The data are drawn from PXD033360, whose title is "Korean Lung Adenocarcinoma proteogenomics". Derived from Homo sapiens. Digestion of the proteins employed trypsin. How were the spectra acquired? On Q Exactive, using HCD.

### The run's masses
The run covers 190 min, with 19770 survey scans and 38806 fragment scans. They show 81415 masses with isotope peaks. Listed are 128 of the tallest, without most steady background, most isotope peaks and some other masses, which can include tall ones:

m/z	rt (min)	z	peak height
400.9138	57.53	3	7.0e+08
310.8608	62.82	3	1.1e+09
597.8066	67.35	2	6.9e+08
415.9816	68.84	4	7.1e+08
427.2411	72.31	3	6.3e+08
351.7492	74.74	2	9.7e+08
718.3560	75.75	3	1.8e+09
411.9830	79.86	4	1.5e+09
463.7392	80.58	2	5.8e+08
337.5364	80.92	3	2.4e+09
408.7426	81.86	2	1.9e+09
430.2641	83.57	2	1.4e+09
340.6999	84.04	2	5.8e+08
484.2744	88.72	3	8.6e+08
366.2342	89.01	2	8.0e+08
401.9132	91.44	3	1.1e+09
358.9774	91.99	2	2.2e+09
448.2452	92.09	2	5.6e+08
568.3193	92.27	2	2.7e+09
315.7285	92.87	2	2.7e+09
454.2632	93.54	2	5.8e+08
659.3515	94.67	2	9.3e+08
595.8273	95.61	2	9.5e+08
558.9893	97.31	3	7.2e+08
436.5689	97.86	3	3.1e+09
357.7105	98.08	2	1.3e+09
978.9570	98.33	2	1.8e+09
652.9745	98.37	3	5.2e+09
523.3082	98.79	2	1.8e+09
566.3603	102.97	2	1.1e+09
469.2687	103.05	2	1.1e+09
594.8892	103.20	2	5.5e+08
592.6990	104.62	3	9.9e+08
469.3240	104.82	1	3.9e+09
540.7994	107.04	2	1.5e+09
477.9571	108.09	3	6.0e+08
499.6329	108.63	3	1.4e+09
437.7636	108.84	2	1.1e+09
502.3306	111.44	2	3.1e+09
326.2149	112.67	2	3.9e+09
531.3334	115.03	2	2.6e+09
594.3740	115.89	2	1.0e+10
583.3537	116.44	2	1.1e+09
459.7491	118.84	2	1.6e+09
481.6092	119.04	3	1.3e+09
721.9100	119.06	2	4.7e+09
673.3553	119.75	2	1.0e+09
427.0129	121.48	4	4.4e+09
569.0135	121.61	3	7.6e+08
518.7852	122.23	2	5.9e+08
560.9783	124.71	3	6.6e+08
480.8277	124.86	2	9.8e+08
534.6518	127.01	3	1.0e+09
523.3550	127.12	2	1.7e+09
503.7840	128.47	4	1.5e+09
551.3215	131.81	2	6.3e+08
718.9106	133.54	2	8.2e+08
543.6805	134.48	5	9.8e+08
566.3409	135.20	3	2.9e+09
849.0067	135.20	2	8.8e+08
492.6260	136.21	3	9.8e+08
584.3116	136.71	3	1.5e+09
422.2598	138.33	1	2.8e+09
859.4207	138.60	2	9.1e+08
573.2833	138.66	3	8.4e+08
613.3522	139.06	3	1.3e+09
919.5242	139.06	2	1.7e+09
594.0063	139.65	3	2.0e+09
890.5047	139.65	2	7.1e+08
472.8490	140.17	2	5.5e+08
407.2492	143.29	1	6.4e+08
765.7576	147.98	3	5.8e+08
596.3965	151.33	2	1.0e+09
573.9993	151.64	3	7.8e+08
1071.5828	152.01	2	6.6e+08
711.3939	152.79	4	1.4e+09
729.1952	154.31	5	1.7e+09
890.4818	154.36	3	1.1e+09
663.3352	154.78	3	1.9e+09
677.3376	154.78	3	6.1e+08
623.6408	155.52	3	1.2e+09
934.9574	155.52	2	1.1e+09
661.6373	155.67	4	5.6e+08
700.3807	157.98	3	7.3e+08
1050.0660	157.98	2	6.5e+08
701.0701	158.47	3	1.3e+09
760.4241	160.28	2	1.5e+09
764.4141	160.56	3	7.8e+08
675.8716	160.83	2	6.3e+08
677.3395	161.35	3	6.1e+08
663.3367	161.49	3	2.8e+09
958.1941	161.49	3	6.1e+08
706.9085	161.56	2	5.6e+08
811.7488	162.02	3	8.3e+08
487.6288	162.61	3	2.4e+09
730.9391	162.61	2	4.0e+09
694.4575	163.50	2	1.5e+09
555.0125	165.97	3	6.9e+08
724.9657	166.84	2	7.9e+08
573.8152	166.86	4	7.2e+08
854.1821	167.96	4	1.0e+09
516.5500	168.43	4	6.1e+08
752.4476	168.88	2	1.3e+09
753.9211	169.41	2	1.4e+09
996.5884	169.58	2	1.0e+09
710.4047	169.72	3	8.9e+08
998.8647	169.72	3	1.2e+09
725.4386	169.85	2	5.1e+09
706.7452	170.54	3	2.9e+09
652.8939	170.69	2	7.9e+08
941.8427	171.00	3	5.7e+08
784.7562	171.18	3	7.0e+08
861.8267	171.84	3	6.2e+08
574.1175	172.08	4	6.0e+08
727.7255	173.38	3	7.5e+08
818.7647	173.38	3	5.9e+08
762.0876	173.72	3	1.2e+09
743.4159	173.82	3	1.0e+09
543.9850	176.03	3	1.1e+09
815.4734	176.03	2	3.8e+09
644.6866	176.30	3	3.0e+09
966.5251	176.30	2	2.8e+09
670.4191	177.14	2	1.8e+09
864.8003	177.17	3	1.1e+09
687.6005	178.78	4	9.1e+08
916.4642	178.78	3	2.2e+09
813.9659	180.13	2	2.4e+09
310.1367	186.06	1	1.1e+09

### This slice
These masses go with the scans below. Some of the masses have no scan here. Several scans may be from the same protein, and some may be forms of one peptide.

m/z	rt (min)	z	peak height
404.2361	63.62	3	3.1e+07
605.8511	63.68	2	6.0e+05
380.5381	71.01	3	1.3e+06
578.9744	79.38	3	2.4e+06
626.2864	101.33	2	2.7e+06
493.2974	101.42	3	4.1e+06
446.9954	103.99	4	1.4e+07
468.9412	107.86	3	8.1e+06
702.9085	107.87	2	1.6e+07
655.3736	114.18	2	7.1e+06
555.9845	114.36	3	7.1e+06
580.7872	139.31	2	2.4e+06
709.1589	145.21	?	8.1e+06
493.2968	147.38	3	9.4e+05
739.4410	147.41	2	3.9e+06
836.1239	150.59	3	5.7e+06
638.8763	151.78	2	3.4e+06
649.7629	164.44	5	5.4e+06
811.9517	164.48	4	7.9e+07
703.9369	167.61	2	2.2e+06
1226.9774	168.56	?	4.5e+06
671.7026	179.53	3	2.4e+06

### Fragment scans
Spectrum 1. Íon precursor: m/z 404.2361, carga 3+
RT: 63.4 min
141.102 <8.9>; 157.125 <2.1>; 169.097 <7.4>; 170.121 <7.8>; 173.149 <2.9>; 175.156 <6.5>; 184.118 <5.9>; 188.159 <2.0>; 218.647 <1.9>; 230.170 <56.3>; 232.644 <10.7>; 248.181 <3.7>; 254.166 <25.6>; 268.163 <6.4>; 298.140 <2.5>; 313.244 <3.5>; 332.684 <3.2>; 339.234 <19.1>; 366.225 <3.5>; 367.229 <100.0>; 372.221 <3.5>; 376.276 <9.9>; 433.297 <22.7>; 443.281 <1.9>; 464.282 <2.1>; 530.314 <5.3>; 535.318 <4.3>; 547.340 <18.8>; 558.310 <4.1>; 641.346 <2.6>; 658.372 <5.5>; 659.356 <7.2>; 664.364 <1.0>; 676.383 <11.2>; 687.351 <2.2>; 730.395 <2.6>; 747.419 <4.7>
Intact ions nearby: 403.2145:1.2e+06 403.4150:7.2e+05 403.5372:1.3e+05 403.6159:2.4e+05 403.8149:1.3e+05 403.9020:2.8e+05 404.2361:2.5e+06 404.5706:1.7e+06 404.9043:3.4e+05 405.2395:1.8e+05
ID: [TMT6plex]-HPAENGK[TMT6plex]
Assignment confidence: 0.99
Other candidates: none
From: Beta-2-microglobulin (B2M, P61769)
Fragment assignments: 141.102 = internal PA-CO | 169.097 = internal PA | 184.118 = b1(2+) | 230.170 = intact tag | 232.644 = b2(2+) | 268.163 = b3(2+) | 298.140 = internal PAE | 332.684 = b4(2+) | 339.234 = a1 | 367.229 = b1 | 376.276 = y1 | 433.297 = y2 | 464.282 = b2 | 530.314 = y3-NH3 | 535.318 = b3 | 547.340 = y3 | 658.372 = y4-H2O | 659.356 = y4-NH3 | 664.364 = b4 | 676.383 = y4 | 730.395 = y5-NH3 | 747.419 = y5

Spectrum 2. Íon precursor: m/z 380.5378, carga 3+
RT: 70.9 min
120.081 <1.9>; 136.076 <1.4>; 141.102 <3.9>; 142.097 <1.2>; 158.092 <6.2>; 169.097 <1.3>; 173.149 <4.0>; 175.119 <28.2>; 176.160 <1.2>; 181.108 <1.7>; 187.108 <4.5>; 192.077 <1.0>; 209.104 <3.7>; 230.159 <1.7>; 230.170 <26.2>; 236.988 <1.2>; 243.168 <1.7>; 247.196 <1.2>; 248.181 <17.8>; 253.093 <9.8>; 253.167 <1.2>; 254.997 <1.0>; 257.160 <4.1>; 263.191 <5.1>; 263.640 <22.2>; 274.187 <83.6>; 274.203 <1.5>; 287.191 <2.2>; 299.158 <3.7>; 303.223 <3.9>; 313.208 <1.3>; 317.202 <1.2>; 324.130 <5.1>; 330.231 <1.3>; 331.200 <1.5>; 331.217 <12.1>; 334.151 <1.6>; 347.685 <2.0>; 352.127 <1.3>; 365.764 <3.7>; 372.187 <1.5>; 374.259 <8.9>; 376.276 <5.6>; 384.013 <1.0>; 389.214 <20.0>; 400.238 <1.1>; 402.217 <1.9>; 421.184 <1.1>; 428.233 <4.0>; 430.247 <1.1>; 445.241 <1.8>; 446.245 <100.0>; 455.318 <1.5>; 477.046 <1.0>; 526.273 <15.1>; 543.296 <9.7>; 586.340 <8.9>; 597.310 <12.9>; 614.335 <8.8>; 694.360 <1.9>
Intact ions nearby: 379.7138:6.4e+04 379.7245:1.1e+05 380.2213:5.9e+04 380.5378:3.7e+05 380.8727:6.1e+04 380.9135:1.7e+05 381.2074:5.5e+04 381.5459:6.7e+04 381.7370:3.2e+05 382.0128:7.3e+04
ID: [TMT6plex]-TDPAHDVR
Assignment confidence: 0.99
Other candidates: none
From: Collagen alpha-1(VI) chain (COL6A1, P12109)
Fragment assignments: 141.102 = internal PA-CO | 158.092 = y1-NH3 | 169.097 = internal PA | 175.119 = y1 | 181.108 = internal AH-CO | 209.104 = internal AH | 230.170 = intact tag | 253.093 = internal HD | 257.160 = y2-NH3 | 263.640 = y4(2+) | 274.187 = y2 | 299.158 = y5(2+) | 303.223 = a1 | 324.130 = internal AHD | 331.217 = b1 | 347.685 = y6(2+) | 372.187 = y3-NH3 | 389.214 = y3 | 421.184 = internal DPAH | 428.233 = b2-H2O | 446.245 = b2 | 526.273 = y4 | 543.296 = b3 | 586.340 = a4 | 597.310 = y5 | 614.335 = b4 | 694.360 = y6

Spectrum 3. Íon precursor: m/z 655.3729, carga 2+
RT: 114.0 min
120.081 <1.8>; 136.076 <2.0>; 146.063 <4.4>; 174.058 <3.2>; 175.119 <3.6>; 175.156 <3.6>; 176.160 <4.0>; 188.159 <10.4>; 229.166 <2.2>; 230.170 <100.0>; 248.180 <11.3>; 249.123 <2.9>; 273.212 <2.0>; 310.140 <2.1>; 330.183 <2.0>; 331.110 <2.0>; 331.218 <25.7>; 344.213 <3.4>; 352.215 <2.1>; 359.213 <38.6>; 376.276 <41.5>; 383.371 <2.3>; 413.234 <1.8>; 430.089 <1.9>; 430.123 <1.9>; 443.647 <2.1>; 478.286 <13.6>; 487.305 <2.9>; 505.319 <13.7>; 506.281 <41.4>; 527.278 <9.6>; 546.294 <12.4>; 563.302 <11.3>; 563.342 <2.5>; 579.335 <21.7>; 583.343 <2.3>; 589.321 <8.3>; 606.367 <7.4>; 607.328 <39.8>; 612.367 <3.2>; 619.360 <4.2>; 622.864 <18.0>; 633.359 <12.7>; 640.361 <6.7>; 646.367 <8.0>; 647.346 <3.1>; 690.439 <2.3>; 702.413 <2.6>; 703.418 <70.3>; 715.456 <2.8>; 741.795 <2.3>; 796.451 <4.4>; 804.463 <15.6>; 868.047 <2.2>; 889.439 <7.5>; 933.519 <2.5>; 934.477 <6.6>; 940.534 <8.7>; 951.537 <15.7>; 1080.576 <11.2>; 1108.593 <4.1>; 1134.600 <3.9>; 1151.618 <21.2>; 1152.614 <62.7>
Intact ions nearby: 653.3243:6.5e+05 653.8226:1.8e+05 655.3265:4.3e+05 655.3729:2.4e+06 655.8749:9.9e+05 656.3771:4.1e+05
ID: [TMT6plex]-EFTPTEK[TMT6plex]
Assignment confidence: 0.99
Other candidates: none
From: Beta-2-microglobulin (B2M, P61769)
Fragment assignments: 120.081 = imm(F) | 230.170 = intact tag | 249.123 = internal FT | 331.218 = a1 | 352.215 = y4(2+) | 359.213 = b1 | 376.276 = y1 | 478.286 = a2 | 487.305 = y2-H2O | 505.319 = y2 | 506.281 = b2 | 579.335 = a3 | 589.321 = b3-H2O | 606.367 = y3 | 607.328 = b3 | 646.367 = parent-H2O(2+) | 703.418 = y4 | 804.463 = y5 | 933.519 = y6-H2O | 934.477 = b6 | 951.537 = y6

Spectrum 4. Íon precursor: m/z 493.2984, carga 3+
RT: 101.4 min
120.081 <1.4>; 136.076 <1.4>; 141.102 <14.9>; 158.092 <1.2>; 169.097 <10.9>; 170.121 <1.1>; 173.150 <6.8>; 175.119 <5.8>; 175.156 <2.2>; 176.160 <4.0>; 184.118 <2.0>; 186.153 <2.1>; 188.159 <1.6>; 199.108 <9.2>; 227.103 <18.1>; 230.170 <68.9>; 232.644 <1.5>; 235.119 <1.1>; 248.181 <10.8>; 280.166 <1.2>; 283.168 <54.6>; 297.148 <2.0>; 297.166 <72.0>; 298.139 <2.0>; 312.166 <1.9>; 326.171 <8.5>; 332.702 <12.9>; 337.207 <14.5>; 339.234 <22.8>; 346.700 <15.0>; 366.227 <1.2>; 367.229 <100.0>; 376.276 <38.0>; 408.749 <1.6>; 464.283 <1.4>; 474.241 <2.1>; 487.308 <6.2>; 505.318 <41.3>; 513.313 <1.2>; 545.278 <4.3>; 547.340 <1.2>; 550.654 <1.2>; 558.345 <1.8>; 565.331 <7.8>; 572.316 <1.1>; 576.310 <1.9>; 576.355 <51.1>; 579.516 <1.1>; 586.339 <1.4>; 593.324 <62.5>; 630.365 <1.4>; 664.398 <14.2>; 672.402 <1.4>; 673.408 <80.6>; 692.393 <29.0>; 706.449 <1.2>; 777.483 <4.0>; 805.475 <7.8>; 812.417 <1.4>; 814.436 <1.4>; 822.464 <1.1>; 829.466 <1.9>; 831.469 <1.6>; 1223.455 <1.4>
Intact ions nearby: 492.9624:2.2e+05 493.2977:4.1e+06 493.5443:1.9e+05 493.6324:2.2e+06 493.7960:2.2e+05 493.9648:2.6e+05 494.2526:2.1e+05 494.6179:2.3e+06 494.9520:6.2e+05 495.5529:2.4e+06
ID: [TMT6plex]-HPEVLPAEK[TMT6plex]
Assignment confidence: 0.99
Other candidates: none
From: RalBP1-associated Eps domain-containing protein 1 (REPS1, Q96D71)
Fragment assignments: 141.102 = internal PA-CO | 169.097 = internal PA | 184.118 = b1(2+) | 199.108 = internal PE-CO | 227.103 = internal PE | 230.170 = intact tag | 232.644 = b2(2+) | 280.166 = y3-NH3(2+) | 297.166 = b3(2+) | 298.139 = internal PAE | 326.171 = internal PEV | 337.207 = y4(2+) | 339.234 = a1 | 346.700 = b4(2+) | 367.229 = b1 | 376.276 = y1 | 464.283 = b2 | 487.308 = y2-H2O | 505.318 = y2 | 558.345 = y3-H2O | 565.331 = a3 | 576.355 = y3 | 593.324 = b3 | 664.398 = a4 | 673.408 = y4 | 692.393 = b4 | 777.483 = a5 | 805.475 = b5

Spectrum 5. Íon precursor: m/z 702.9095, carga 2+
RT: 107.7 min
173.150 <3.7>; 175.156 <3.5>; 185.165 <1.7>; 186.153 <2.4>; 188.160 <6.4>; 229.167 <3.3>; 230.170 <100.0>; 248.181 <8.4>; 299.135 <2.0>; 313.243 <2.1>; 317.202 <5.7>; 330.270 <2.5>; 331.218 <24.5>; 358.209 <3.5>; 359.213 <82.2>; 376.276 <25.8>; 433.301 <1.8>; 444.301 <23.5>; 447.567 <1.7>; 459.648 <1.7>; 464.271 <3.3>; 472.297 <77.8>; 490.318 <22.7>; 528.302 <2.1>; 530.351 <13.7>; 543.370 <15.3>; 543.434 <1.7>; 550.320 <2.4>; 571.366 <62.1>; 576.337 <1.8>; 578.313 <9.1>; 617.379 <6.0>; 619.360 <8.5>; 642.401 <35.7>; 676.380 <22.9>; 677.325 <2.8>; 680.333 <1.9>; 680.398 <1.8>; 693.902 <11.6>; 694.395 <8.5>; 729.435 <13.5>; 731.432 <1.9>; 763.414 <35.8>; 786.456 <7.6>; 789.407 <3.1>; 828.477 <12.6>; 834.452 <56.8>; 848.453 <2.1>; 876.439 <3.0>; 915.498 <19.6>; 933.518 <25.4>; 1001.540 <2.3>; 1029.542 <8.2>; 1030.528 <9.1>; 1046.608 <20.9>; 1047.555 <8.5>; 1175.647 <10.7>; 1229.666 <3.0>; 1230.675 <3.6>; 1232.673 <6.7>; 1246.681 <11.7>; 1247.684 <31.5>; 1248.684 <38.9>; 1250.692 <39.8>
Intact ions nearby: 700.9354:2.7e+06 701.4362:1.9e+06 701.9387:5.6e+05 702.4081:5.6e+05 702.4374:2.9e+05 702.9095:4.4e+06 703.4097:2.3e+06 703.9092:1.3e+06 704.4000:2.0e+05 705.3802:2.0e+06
ID: [TMT6plex]-ELVASGENK[TMT6plex]
Assignment confidence: 0.99
Other candidates: none
From: Glutaminase kidney isoform, mitochondrial (GLS, O94925)
Fragment assignments: 230.170 = intact tag | 331.218 = a1 | 359.213 = b1 | 376.276 = y1 | 444.301 = a2 | 472.297 = b2 | 490.318 = y2 | 543.370 = a3 | 571.366 = b3 | 619.360 = y3 | 642.401 = b4 | 676.380 = y4 | 693.902 = parent-H2O(2+) | 694.395 = parent-NH3(2+) | 729.435 = b5 | 763.414 = y5 | 786.456 = b6 | 834.452 = y6 | 915.498 = b7 | 933.518 = y7 | 1001.540 = a8 | 1029.542 = b8 | 1046.608 = y8

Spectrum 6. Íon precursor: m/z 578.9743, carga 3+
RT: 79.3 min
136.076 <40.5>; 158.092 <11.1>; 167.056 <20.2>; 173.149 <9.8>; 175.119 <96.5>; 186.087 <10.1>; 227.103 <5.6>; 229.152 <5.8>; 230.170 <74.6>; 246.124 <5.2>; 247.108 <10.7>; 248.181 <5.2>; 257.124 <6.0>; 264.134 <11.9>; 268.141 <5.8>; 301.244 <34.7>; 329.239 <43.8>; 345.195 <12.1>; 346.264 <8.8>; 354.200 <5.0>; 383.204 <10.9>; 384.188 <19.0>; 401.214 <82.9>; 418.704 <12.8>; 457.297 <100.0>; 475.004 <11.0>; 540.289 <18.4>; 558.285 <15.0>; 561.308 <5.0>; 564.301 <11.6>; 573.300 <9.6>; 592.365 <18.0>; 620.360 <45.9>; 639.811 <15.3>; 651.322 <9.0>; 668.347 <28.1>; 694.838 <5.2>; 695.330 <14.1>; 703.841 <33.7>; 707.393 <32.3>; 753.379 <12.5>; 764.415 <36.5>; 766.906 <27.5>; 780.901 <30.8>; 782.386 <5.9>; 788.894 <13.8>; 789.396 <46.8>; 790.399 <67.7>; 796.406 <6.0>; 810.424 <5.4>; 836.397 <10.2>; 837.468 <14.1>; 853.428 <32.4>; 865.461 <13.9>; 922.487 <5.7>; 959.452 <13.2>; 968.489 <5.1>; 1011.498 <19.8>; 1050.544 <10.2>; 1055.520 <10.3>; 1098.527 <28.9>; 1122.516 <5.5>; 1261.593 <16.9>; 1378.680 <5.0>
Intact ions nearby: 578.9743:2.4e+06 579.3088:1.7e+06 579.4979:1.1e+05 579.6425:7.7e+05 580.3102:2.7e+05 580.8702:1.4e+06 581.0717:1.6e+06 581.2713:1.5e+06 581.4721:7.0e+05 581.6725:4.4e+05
ID: [TMT6plex]-VQYSGTGQQRPER
Assignment confidence: 0.99
Other candidates: none
From: Collagen alpha-1(VI) chain (COL6A1, P12109)
Fragment assignments: 136.076 = imm(Y) | 158.092 = y1-NH3 | 175.119 = y1 | 186.087 = internal GQ | 227.103 = internal PE | 230.170 = intact tag | 257.124 = internal QQ | 301.244 = a1 | 329.239 = b1 | 383.204 = y3-H2O | 384.188 = y3-NH3 | 401.214 = y3 | 457.297 = b2 | 540.289 = y4-NH3 | 558.285 = y10(2+) | 573.300 = parent-NH3(3+) | 592.365 = a3 | 620.360 = b3 | 639.811 = y11(2+) | 668.347 = y5-NH3 | 694.838 = y12-H2O(2+) | 695.330 = y12-NH3(2+) | 703.841 = y12(2+) | 707.393 = b4 | 764.415 = b5 | 780.901 = b12(2+) | 796.406 = y6-NH3 | 837.468 = a6 | 853.428 = y7-NH3 | 865.461 = b6 | 922.487 = b7 | 1011.498 = y9-NH3 | 1050.544 = b8 | 1098.527 = y10-NH3 | 1261.593 = y11-NH3

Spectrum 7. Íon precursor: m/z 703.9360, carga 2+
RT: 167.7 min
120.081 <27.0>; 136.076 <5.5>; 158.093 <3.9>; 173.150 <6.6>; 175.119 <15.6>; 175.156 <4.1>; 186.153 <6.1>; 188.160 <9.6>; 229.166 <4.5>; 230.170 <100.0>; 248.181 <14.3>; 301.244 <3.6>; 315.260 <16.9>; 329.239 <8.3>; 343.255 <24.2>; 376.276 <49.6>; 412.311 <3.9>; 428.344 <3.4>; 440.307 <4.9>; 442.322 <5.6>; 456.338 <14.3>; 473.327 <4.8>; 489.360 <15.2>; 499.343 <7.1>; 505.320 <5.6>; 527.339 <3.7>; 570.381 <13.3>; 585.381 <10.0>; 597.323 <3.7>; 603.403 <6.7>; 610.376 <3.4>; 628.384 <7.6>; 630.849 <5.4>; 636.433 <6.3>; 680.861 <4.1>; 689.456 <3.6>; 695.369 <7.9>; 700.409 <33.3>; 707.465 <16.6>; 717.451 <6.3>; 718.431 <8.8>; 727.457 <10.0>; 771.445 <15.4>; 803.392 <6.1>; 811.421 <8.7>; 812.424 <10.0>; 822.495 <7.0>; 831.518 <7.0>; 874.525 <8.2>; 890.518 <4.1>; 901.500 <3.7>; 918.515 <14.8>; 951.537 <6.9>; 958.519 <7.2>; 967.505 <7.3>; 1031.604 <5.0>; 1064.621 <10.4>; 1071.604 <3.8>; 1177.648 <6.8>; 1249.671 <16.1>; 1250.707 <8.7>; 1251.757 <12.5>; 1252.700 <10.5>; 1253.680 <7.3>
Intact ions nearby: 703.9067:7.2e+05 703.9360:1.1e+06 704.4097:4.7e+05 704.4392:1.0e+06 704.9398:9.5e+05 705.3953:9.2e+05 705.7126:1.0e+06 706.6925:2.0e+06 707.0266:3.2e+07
ID: [TMT6plex]-LLEDAFLK[TMT6plex]
Assignment confidence: 0.99
Other candidates: none
From: Collagen alpha-1(VI) chain (COL6A1, P12109)
Fragment assignments: 120.081 = imm(F) | 230.170 = intact tag | 315.260 = a1 | 343.255 = b1 | 376.276 = y1 | 428.344 = a2 | 456.338 = b2 | 489.360 = y2 | 585.381 = b3 | 636.433 = y3 | 689.456 = y4-H2O | 700.409 = b4 | 707.465 = y4 | 771.445 = b5 | 822.495 = y5 | 890.518 = a6 | 918.515 = b6 | 951.537 = y6 | 1031.604 = b7 | 1064.621 = y7

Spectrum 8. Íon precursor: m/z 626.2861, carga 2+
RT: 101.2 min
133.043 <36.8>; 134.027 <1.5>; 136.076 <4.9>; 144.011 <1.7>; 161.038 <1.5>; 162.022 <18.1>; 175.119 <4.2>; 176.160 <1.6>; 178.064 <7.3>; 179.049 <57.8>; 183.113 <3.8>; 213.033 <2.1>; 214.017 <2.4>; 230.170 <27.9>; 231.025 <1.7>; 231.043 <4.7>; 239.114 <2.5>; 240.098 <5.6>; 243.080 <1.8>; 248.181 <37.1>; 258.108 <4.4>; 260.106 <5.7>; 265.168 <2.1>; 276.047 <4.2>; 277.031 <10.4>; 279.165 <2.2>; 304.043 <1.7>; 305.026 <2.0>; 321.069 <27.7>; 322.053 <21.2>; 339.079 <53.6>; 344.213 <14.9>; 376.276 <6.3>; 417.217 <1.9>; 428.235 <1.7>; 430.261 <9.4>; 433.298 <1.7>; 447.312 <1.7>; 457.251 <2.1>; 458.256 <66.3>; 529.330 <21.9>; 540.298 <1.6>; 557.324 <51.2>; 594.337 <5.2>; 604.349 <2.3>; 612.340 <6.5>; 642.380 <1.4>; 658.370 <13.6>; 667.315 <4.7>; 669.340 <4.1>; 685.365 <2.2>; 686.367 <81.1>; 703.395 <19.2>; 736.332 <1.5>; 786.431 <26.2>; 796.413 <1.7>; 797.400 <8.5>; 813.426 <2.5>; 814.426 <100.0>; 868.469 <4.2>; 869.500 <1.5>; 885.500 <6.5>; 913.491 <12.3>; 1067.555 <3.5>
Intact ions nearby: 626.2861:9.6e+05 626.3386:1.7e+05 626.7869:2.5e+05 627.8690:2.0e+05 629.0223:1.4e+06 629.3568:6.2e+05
ID: [TMT6plex]-NNVEQVC[Carbamidomethyl]C[Carbamidomethyl]
Assignment confidence: 0.99
Other candidates: none
From: Collagen alpha-1(VI) chain (COL6A1, P12109)
Fragment assignments: 133.043 = imm(C(cam)) | 161.038 = y1-H2O | 179.049 = y1 | 230.170 = intact tag | 240.098 = internal EQ-H2O | 258.108 = internal EQ | 260.106 = internal VC[Carbamidomethyl] | 321.069 = y2-H2O | 339.079 = y2 | 344.213 = b1 | 430.261 = a2 | 458.256 = b2 | 529.330 = a3 | 540.298 = b3-NH3 | 557.324 = b3 | 658.370 = a4 | 669.340 = b4-NH3 | 686.367 = b4 | 786.431 = a5 | 796.413 = b5-H2O | 797.400 = b5-NH3 | 814.426 = b5 | 885.500 = a6 | 913.491 = b6

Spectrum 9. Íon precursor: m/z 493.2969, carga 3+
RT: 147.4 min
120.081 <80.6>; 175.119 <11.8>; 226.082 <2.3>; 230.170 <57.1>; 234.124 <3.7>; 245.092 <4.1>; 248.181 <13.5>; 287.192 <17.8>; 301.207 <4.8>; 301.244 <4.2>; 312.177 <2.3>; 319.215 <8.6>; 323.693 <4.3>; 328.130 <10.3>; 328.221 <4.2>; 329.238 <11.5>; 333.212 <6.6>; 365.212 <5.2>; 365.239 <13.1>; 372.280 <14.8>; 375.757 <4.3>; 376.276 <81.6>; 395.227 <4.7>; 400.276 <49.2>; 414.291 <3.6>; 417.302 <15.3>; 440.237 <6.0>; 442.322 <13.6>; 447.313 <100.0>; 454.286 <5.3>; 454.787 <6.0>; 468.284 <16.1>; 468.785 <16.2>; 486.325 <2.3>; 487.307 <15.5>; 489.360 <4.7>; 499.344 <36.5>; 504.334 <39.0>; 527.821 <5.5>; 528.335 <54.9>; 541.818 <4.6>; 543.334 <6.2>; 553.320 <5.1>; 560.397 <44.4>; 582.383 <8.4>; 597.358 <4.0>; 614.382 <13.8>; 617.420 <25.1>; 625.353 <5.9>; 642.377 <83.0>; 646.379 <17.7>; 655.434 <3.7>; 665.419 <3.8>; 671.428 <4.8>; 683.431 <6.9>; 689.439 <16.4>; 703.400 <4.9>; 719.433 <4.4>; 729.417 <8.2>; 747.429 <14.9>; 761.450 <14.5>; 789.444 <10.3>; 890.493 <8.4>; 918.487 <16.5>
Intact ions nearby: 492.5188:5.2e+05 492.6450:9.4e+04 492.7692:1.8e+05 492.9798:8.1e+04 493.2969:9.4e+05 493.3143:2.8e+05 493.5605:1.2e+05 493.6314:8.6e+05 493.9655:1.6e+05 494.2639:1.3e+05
ID: [TMT6plex]-GLQNFEIAK[TMT6plex]
Assignment confidence: 0.99
Other candidates: none
From: Collagen alpha-1(VI) chain (COL6A1, P12109)
Fragment assignments: 120.081 = imm(F) | 230.170 = intact tag | 287.192 = b1 | 372.280 = a2 | 376.276 = y1 | 400.276 = b2 | 447.313 = y2 | 528.335 = b3 | 560.397 = y3 | 614.382 = a4 | 625.353 = b4-NH3 | 642.377 = b4 | 671.428 = y4-H2O | 689.439 = y4 | 761.450 = a5 | 789.444 = b5 | 890.493 = a6 | 918.487 = b6

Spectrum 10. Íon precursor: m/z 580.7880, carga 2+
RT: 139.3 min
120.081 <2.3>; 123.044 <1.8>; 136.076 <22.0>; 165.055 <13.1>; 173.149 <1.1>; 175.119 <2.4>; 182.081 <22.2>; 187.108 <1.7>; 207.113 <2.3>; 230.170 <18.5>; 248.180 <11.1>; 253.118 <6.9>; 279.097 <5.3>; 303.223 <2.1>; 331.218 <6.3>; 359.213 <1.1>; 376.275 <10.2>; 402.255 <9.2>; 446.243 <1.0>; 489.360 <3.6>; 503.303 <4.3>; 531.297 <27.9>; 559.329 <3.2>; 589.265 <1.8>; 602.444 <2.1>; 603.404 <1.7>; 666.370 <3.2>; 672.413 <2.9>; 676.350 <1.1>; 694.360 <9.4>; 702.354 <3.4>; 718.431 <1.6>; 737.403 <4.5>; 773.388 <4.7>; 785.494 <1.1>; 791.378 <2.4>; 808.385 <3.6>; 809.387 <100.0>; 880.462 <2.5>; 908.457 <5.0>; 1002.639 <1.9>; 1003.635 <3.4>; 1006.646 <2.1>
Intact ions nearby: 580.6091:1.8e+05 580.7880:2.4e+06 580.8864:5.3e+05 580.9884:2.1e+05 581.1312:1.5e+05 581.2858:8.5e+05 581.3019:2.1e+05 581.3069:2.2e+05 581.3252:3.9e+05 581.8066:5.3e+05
ID: [TMT6plex]-TAEYDVAY
Assignment confidence: 0.99
Other candidates: none
From: Collagen alpha-1(VI) chain (COL6A1, P12109)
Fragment assignments: 136.076 = imm(Y) | 182.081 = y1 | 230.170 = intact tag | 253.118 = y2 | 279.097 = internal YD | 303.223 = a1 | 331.218 = b1 | 402.255 = b2 | 503.303 = a3 | 531.297 = b3 | 666.370 = a4 | 676.350 = b4-H2O | 694.360 = b4 | 791.378 = b5-H2O | 809.387 = b5 | 880.462 = a6 | 908.457 = b6

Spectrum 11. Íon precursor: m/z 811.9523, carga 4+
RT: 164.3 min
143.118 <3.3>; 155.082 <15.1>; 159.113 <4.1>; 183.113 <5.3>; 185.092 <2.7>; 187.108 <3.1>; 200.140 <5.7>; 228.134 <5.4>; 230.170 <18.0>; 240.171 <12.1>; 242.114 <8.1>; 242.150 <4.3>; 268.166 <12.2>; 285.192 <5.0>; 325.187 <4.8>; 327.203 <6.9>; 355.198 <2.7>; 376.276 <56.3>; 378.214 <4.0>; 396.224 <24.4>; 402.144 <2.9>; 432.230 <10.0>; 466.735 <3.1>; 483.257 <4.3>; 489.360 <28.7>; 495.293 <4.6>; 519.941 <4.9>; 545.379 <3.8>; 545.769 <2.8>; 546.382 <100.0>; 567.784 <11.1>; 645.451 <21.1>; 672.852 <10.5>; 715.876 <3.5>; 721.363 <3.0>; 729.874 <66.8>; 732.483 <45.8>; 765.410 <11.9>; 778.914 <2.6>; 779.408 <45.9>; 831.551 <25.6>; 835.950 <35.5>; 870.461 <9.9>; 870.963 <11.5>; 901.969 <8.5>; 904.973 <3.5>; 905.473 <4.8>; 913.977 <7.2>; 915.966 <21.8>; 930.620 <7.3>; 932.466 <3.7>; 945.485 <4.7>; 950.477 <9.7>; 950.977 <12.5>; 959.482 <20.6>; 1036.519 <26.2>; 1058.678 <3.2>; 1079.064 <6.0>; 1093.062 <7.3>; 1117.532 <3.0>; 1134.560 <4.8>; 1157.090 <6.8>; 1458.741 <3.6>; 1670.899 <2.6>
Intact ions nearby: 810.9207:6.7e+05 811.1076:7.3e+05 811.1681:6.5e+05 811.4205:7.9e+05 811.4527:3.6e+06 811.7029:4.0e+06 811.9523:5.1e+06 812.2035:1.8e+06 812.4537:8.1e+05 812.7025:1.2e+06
ID: [TMT6plex]-SDTQRDTTPLNVLC[Carbamidomethyl]SPGIQVVSVGIK[TMT6plex] via the M+2 peak
Assignment confidence: 0.99
Other candidates: none
From: Collagen alpha-1(VI) chain (COL6A1, P12109)
Fragment assignments: 155.082 = internal PG | 159.113 = internal VS-CO | 185.092 = internal SP | 187.108 = internal VS | 200.140 = internal LN-CO | 228.134 = internal LN | 230.170 = intact tag | 242.114 = internal SPG | 242.150 = internal IQ | 268.166 = internal PGI | 325.187 = internal PLN | 327.203 = internal LNV | 355.198 = internal SPGI | 376.276 = y1 | 396.224 = internal PGIQ | 402.144 = internal C[Carbamidomethyl]SPG | 432.230 = b2 | 466.735 = b6(2+) | 489.360 = y2 | 495.293 = internal PGIQV | 546.382 = y3 | 567.784 = b8(2+) | 645.451 = y4 | 672.852 = b10(2+) | 721.363 = b11-NH3(2+) | 729.874 = b11(2+) | 732.483 = y5 | 779.408 = b12(2+) | 831.551 = y6 | 835.950 = b13(2+) | 915.966 = b14(2+) | 930.620 = y7 | 932.466 = b6 | 950.477 = b15-H2O(2+) | 950.977 = b15-NH3(2+) | 959.482 = b15(2+) | 1036.519 = b17(2+) | 1058.678 = y8 | 1093.062 = b18(2+) | 1117.532 = b8-NH3 | 1134.560 = b8 | 1157.090 = b19(2+) | 1458.741 = b11 | 1670.899 = b13

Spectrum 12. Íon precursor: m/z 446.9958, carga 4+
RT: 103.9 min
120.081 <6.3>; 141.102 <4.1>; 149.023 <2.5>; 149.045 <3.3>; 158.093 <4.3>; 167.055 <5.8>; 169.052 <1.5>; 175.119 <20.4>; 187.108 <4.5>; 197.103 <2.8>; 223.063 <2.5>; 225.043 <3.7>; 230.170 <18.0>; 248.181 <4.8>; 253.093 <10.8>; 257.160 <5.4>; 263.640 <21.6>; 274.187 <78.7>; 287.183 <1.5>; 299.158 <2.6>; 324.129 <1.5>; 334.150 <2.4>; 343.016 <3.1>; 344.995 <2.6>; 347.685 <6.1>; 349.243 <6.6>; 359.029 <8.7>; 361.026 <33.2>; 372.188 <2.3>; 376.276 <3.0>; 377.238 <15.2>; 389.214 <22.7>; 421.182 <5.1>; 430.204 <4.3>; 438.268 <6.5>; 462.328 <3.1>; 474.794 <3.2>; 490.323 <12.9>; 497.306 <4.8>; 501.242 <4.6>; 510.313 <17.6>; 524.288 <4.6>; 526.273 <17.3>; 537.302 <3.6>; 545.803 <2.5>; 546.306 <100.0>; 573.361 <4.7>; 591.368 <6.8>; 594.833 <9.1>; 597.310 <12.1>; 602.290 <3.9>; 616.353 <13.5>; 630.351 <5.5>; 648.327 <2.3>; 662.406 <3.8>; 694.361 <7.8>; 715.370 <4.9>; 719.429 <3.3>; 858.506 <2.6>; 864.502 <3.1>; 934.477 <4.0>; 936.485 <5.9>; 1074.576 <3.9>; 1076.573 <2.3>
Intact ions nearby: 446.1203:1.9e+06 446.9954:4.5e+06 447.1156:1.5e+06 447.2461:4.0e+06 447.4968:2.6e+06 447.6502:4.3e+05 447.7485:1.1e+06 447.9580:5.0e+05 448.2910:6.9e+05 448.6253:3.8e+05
Against scan 2, this peptide measures about 645.36 Da heavier. The peaks in common include scan 2's y2, y3, y4, y4(2+), y5, y5(2+), y6 and y6(2+).
ID: [TMT6plex]-FLTAGRTDPAHDVR
Assignment confidence: 0.99
Other candidates: none
From: Collagen alpha-1(VI) chain (COL6A1, P12109)
Fragment assignments: 120.081 = imm(F) | 158.093 = y1-NH3 | 175.119 = y1 | 230.170 = intact tag | 253.093 = internal HD | 257.160 = y2-NH3 | 263.640 = y4(2+) | 274.187 = y2 | 299.158 = y5(2+) | 324.129 = internal AHD | 347.685 = y6(2+) | 349.243 = a1 | 372.188 = y3-NH3 | 377.238 = b1 | 389.214 = y3 | 421.182 = internal DPAH | 430.204 = internal GRTD | 438.268 = b6(2+) | 462.328 = a2 | 490.323 = b2 | 526.273 = y4 | 537.302 = b8-H2O(2+) | 546.306 = b8(2+) | 573.361 = b3-H2O | 591.368 = b3 | 594.833 = b9(2+) | 597.310 = y5 | 630.351 = b10(2+) | 648.327 = y12(2+) | 662.406 = b4 | 694.361 = y6 | 719.429 = b5 | 858.506 = b6-NH3 | 1074.576 = b8-NH3

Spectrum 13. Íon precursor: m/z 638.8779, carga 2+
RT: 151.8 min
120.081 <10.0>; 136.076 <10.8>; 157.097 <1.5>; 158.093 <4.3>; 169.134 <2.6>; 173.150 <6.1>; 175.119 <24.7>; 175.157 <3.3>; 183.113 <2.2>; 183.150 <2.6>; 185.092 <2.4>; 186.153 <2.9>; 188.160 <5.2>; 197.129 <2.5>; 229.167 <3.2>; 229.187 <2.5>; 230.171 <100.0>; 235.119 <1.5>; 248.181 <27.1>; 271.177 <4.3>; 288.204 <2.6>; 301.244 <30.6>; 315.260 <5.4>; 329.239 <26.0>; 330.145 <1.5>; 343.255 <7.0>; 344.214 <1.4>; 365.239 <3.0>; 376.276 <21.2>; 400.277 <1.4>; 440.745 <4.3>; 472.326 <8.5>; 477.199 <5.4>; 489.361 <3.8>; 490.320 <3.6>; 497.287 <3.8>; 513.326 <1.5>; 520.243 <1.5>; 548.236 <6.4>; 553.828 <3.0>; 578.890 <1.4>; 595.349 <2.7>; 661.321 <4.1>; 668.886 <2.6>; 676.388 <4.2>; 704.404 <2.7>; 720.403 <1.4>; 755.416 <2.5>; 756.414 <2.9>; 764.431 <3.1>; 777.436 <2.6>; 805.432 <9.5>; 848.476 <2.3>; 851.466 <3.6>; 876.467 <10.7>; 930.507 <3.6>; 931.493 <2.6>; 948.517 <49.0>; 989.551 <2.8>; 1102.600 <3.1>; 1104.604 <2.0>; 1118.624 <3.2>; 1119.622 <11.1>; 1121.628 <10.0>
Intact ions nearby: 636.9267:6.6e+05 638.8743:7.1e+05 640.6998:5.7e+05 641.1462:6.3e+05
ID: [TMT6plex]-VPSYQ[Deamidated]ALLR
Assignment confidence: 0.99
Other candidates: none
From: Collagen alpha-1(VI) chain (COL6A1, P12109)
Fragment assignments: 136.076 = imm(Y) | 157.097 = internal PS-CO | 158.093 = y1-NH3 | 175.119 = y1 | 185.092 = internal PS | 230.171 = intact tag | 271.177 = y2-NH3 | 288.204 = y2 | 301.244 = a1 | 329.239 = b1 | 472.326 = y4 | 477.199 = internal PSYQ[Deamidated] | 513.326 = b3 | 548.236 = internal PSYQ[Deamidated]A | 661.321 = internal PSYQ[Deamidated]AL | 676.388 = b4 | 764.431 = y6 | 777.436 = a5 | 805.432 = b5 | 848.476 = a6 | 851.466 = y7 | 876.467 = b6 | 930.507 = y8-H2O | 931.493 = y8-NH3 | 948.517 = y8 | 989.551 = b7

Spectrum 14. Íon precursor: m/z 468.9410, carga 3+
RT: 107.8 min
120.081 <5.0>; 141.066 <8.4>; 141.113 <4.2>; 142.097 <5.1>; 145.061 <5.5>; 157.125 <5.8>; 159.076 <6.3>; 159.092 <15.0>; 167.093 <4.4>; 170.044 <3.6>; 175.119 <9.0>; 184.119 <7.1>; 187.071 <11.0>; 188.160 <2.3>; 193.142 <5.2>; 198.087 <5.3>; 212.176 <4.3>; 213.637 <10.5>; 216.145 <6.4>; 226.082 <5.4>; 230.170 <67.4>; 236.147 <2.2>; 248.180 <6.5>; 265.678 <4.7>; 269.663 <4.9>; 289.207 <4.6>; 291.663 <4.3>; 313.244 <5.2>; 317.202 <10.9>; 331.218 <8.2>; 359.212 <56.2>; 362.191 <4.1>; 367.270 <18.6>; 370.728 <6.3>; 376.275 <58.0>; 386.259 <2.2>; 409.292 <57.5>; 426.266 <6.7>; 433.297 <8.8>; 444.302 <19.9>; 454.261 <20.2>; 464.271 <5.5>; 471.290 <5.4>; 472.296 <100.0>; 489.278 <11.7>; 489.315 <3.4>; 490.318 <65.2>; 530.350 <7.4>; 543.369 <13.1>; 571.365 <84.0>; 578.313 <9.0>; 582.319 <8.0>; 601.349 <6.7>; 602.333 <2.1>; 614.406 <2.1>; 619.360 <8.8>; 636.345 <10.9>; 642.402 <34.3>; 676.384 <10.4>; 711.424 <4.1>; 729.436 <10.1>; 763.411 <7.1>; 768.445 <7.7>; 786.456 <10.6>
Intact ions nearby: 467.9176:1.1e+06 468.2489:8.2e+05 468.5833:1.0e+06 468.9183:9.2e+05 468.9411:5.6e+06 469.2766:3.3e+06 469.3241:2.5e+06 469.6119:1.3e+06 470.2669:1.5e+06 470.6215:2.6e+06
The same neutral mass as scan 5, at another charge and at about the same time. Shared peaks include scan 5's b4, b5, b6, y1, y2, y3, y4 and y5.
ID: [TMT6plex]-ELVASGENK[TMT6plex]
Assignment confidence: 0.99
Other candidates: none
From: Glutaminase kidney isoform, mitochondrial (GLS, O94925)
Fragment assignments: 141.066 = internal AS-H2O | 145.061 = internal SG | 159.076 = internal AS | 187.071 = internal GE | 230.170 = intact tag | 331.218 = a1 | 359.212 = b1 | 376.275 = y1 | 444.302 = a2 | 472.296 = b2 | 490.318 = y2 | 543.369 = a3 | 571.365 = b3 | 601.349 = y3-H2O | 602.333 = y3-NH3 | 614.406 = a4 | 619.360 = y3 | 642.402 = b4 | 676.384 = y4 | 711.424 = b5-H2O | 729.436 = b5 | 763.411 = y5 | 768.445 = b6-H2O | 786.456 = b6

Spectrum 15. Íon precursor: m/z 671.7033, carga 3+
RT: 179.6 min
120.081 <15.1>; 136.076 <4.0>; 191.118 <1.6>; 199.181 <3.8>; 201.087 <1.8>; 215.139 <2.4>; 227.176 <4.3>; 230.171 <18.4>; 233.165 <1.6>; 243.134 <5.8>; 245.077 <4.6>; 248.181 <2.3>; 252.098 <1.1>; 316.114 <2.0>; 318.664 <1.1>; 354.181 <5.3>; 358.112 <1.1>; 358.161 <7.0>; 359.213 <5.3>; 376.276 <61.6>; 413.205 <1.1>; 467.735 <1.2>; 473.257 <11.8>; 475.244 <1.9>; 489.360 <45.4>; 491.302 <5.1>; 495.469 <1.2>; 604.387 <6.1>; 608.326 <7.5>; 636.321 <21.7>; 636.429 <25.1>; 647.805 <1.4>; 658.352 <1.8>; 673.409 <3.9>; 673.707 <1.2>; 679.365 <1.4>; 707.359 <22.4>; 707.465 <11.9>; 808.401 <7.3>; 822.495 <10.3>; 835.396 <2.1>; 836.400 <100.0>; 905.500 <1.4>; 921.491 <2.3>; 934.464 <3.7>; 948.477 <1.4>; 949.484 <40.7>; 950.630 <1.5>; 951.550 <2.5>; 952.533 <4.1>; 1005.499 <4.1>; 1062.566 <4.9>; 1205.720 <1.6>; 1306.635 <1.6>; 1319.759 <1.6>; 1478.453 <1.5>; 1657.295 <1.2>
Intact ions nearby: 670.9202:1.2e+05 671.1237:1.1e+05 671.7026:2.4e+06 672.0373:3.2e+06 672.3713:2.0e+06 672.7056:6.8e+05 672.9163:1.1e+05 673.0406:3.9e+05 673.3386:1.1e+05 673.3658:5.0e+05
Against scan 7, the neutral mass is about 606.23 Da heavier. The peaks in common include scan 7's y1, y2, y3, y4 and y5. Shifted by that mass: that scan's b1 to 949.484 (b6 here), b2 to 1062.566 (b7 here), b4 to 1306.635 (b9 here).
ID: [TMT6plex]-ENYAELLEDAFLK[TMT6plex]
Assignment confidence: 0.99
Other candidates: none
From: Collagen alpha-1(VI) chain (COL6A1, P12109)
Fragment assignments: 120.081 = imm(F) | 136.076 = imm(Y) | 199.181 = internal LL-CO | 201.087 = internal AE | 215.139 = internal EL-CO | 227.176 = internal LL | 230.171 = intact tag | 243.134 = internal EL | 245.077 = internal ED | 316.114 = internal EDA | 358.161 = internal LED | 359.213 = b1 | 376.276 = y1 | 473.257 = b2 | 489.360 = y2 | 608.326 = a3 | 636.321 = b3 | 636.429 = y3 | 679.365 = a4 | 707.359 = b4 | 707.465 = y4 | 808.401 = a5 | 822.495 = y5 | 836.400 = b5 | 921.491 = a6 | 949.484 = b6 | 1062.566 = b7 | 1306.635 = b9

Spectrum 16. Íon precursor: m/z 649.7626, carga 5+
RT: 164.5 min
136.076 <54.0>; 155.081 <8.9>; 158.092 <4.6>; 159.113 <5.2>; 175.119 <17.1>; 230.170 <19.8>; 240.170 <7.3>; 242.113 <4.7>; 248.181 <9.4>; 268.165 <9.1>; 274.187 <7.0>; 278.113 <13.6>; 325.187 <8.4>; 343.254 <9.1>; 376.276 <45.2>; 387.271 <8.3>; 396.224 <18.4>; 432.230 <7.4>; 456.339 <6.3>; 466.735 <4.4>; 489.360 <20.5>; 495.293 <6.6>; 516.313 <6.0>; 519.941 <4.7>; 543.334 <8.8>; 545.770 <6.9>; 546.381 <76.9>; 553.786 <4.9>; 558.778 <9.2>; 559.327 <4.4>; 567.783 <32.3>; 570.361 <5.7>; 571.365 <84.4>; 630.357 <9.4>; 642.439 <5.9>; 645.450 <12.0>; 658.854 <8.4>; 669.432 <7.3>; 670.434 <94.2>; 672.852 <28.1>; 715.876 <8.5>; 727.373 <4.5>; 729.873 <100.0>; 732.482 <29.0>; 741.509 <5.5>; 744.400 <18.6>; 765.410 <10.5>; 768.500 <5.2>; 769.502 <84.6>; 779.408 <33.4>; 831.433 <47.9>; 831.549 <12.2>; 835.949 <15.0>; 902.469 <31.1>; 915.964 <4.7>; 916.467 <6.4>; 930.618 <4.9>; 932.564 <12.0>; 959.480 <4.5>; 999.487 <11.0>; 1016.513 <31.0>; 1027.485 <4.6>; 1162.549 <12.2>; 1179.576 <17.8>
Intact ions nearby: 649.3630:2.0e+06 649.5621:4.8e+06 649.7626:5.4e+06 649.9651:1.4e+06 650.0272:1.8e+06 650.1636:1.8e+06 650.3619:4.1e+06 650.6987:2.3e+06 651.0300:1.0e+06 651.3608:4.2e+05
ID: [TMT6plex]-SDTQRDTTPLNVLC[Carbamidomethyl]SPGIQVVSVGIK[TMT6plex] via the M+2 peak
Assignment confidence: 0.98
Other candidates: none
From: Collagen alpha-1(VI) chain (COL6A1, P12109)
Fragment assignments: 230.170 = intact tag | 242.113 = internal SPG | 268.165 = internal PGI | 325.187 = internal PLN | 376.276 = y1 | 396.224 = internal PGIQ | 432.230 = b2 | 466.735 = b6(2+) | 489.360 = y2 | 495.293 = internal PGIQV | 546.381 = y3 | 558.778 = b8-H2O(2+) | 567.783 = b8(2+) | 645.450 = y4 | 672.852 = b10(2+) | 729.873 = b11(2+) | 732.482 = y5 | 779.408 = b12(2+) | 831.549 = y6 | 835.949 = b13(2+) | 915.964 = b14(2+) | 916.467 = b14(2+)+i | 930.618 = y7 | 959.480 = b15(2+) | 999.487 = b16-NH3(2+)

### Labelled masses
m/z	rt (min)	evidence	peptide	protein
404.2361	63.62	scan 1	[TMT6plex]-HPAENGK[TMT6plex]	B2M
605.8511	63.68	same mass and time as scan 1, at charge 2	[TMT6plex]-HPAENGK[TMT6plex]	B2M
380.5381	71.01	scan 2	[TMT6plex]-TDPAHDVR	COL6A1
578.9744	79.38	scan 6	[TMT6plex]-VQYSGTGQQRPER	COL6A1
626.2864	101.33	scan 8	[TMT6plex]-NNVEQVC[Carbamidomethyl]C[Carbamidomethyl]	COL6A1
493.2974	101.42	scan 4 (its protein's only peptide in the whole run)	[TMT6plex]-HPEVLPAEK[TMT6plex]	REPS1 (rests on one peptide)
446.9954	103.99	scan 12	[TMT6plex]-FLTAGRTDPAHDVR	COL6A1
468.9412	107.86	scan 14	[TMT6plex]-ELVASGENK[TMT6plex]	GLS
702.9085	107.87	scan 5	[TMT6plex]-ELVASGENK[TMT6plex]	GLS
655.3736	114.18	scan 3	[TMT6plex]-EFTPTEK[TMT6plex]	B2M
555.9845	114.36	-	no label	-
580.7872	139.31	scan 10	[TMT6plex]-TAEYDVAY	COL6A1
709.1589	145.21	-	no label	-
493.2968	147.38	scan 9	[TMT6plex]-GLQNFEIAK[TMT6plex]	COL6A1
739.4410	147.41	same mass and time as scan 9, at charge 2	[TMT6plex]-GLQNFEIAK[TMT6plex]	COL6A1
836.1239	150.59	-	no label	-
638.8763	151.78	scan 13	[TMT6plex]-VPSYQ[Deamidated]ALLR	COL6A1
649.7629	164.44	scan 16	[TMT6plex]-SDTQRDTTPLNVLC[Carbamidomethyl]SPGIQVVSVGIK[TMT6plex] via the M+2 peak	COL6A1
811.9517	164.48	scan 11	[TMT6plex]-SDTQRDTTPLNVLC[Carbamidomethyl]SPGIQVVSVGIK[TMT6plex] via the M+2 peak	COL6A1
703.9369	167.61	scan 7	[TMT6plex]-LLEDAFLK[TMT6plex]	COL6A1
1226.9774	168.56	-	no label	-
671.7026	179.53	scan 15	[TMT6plex]-ENYAELLEDAFLK[TMT6plex]	COL6A1

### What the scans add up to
- Scans 1 and 3: 2 peptides of Beta-2-microglobulin (B2M, P61769). These scans cover residues 33-39 and 89-95 of its 119 residues.
- Scans 2, 6, 7, 8, 9, 10, 11, 12, 13, 15 and 16: 10 peptides of Collagen alpha-1(VI) chain (COL6A1, P12109). These scans cover residues 241-248, 627-635, 732-757, 791-803, 859-872, 876-888, 991-998 and 1006-1014 of its 1028 residues.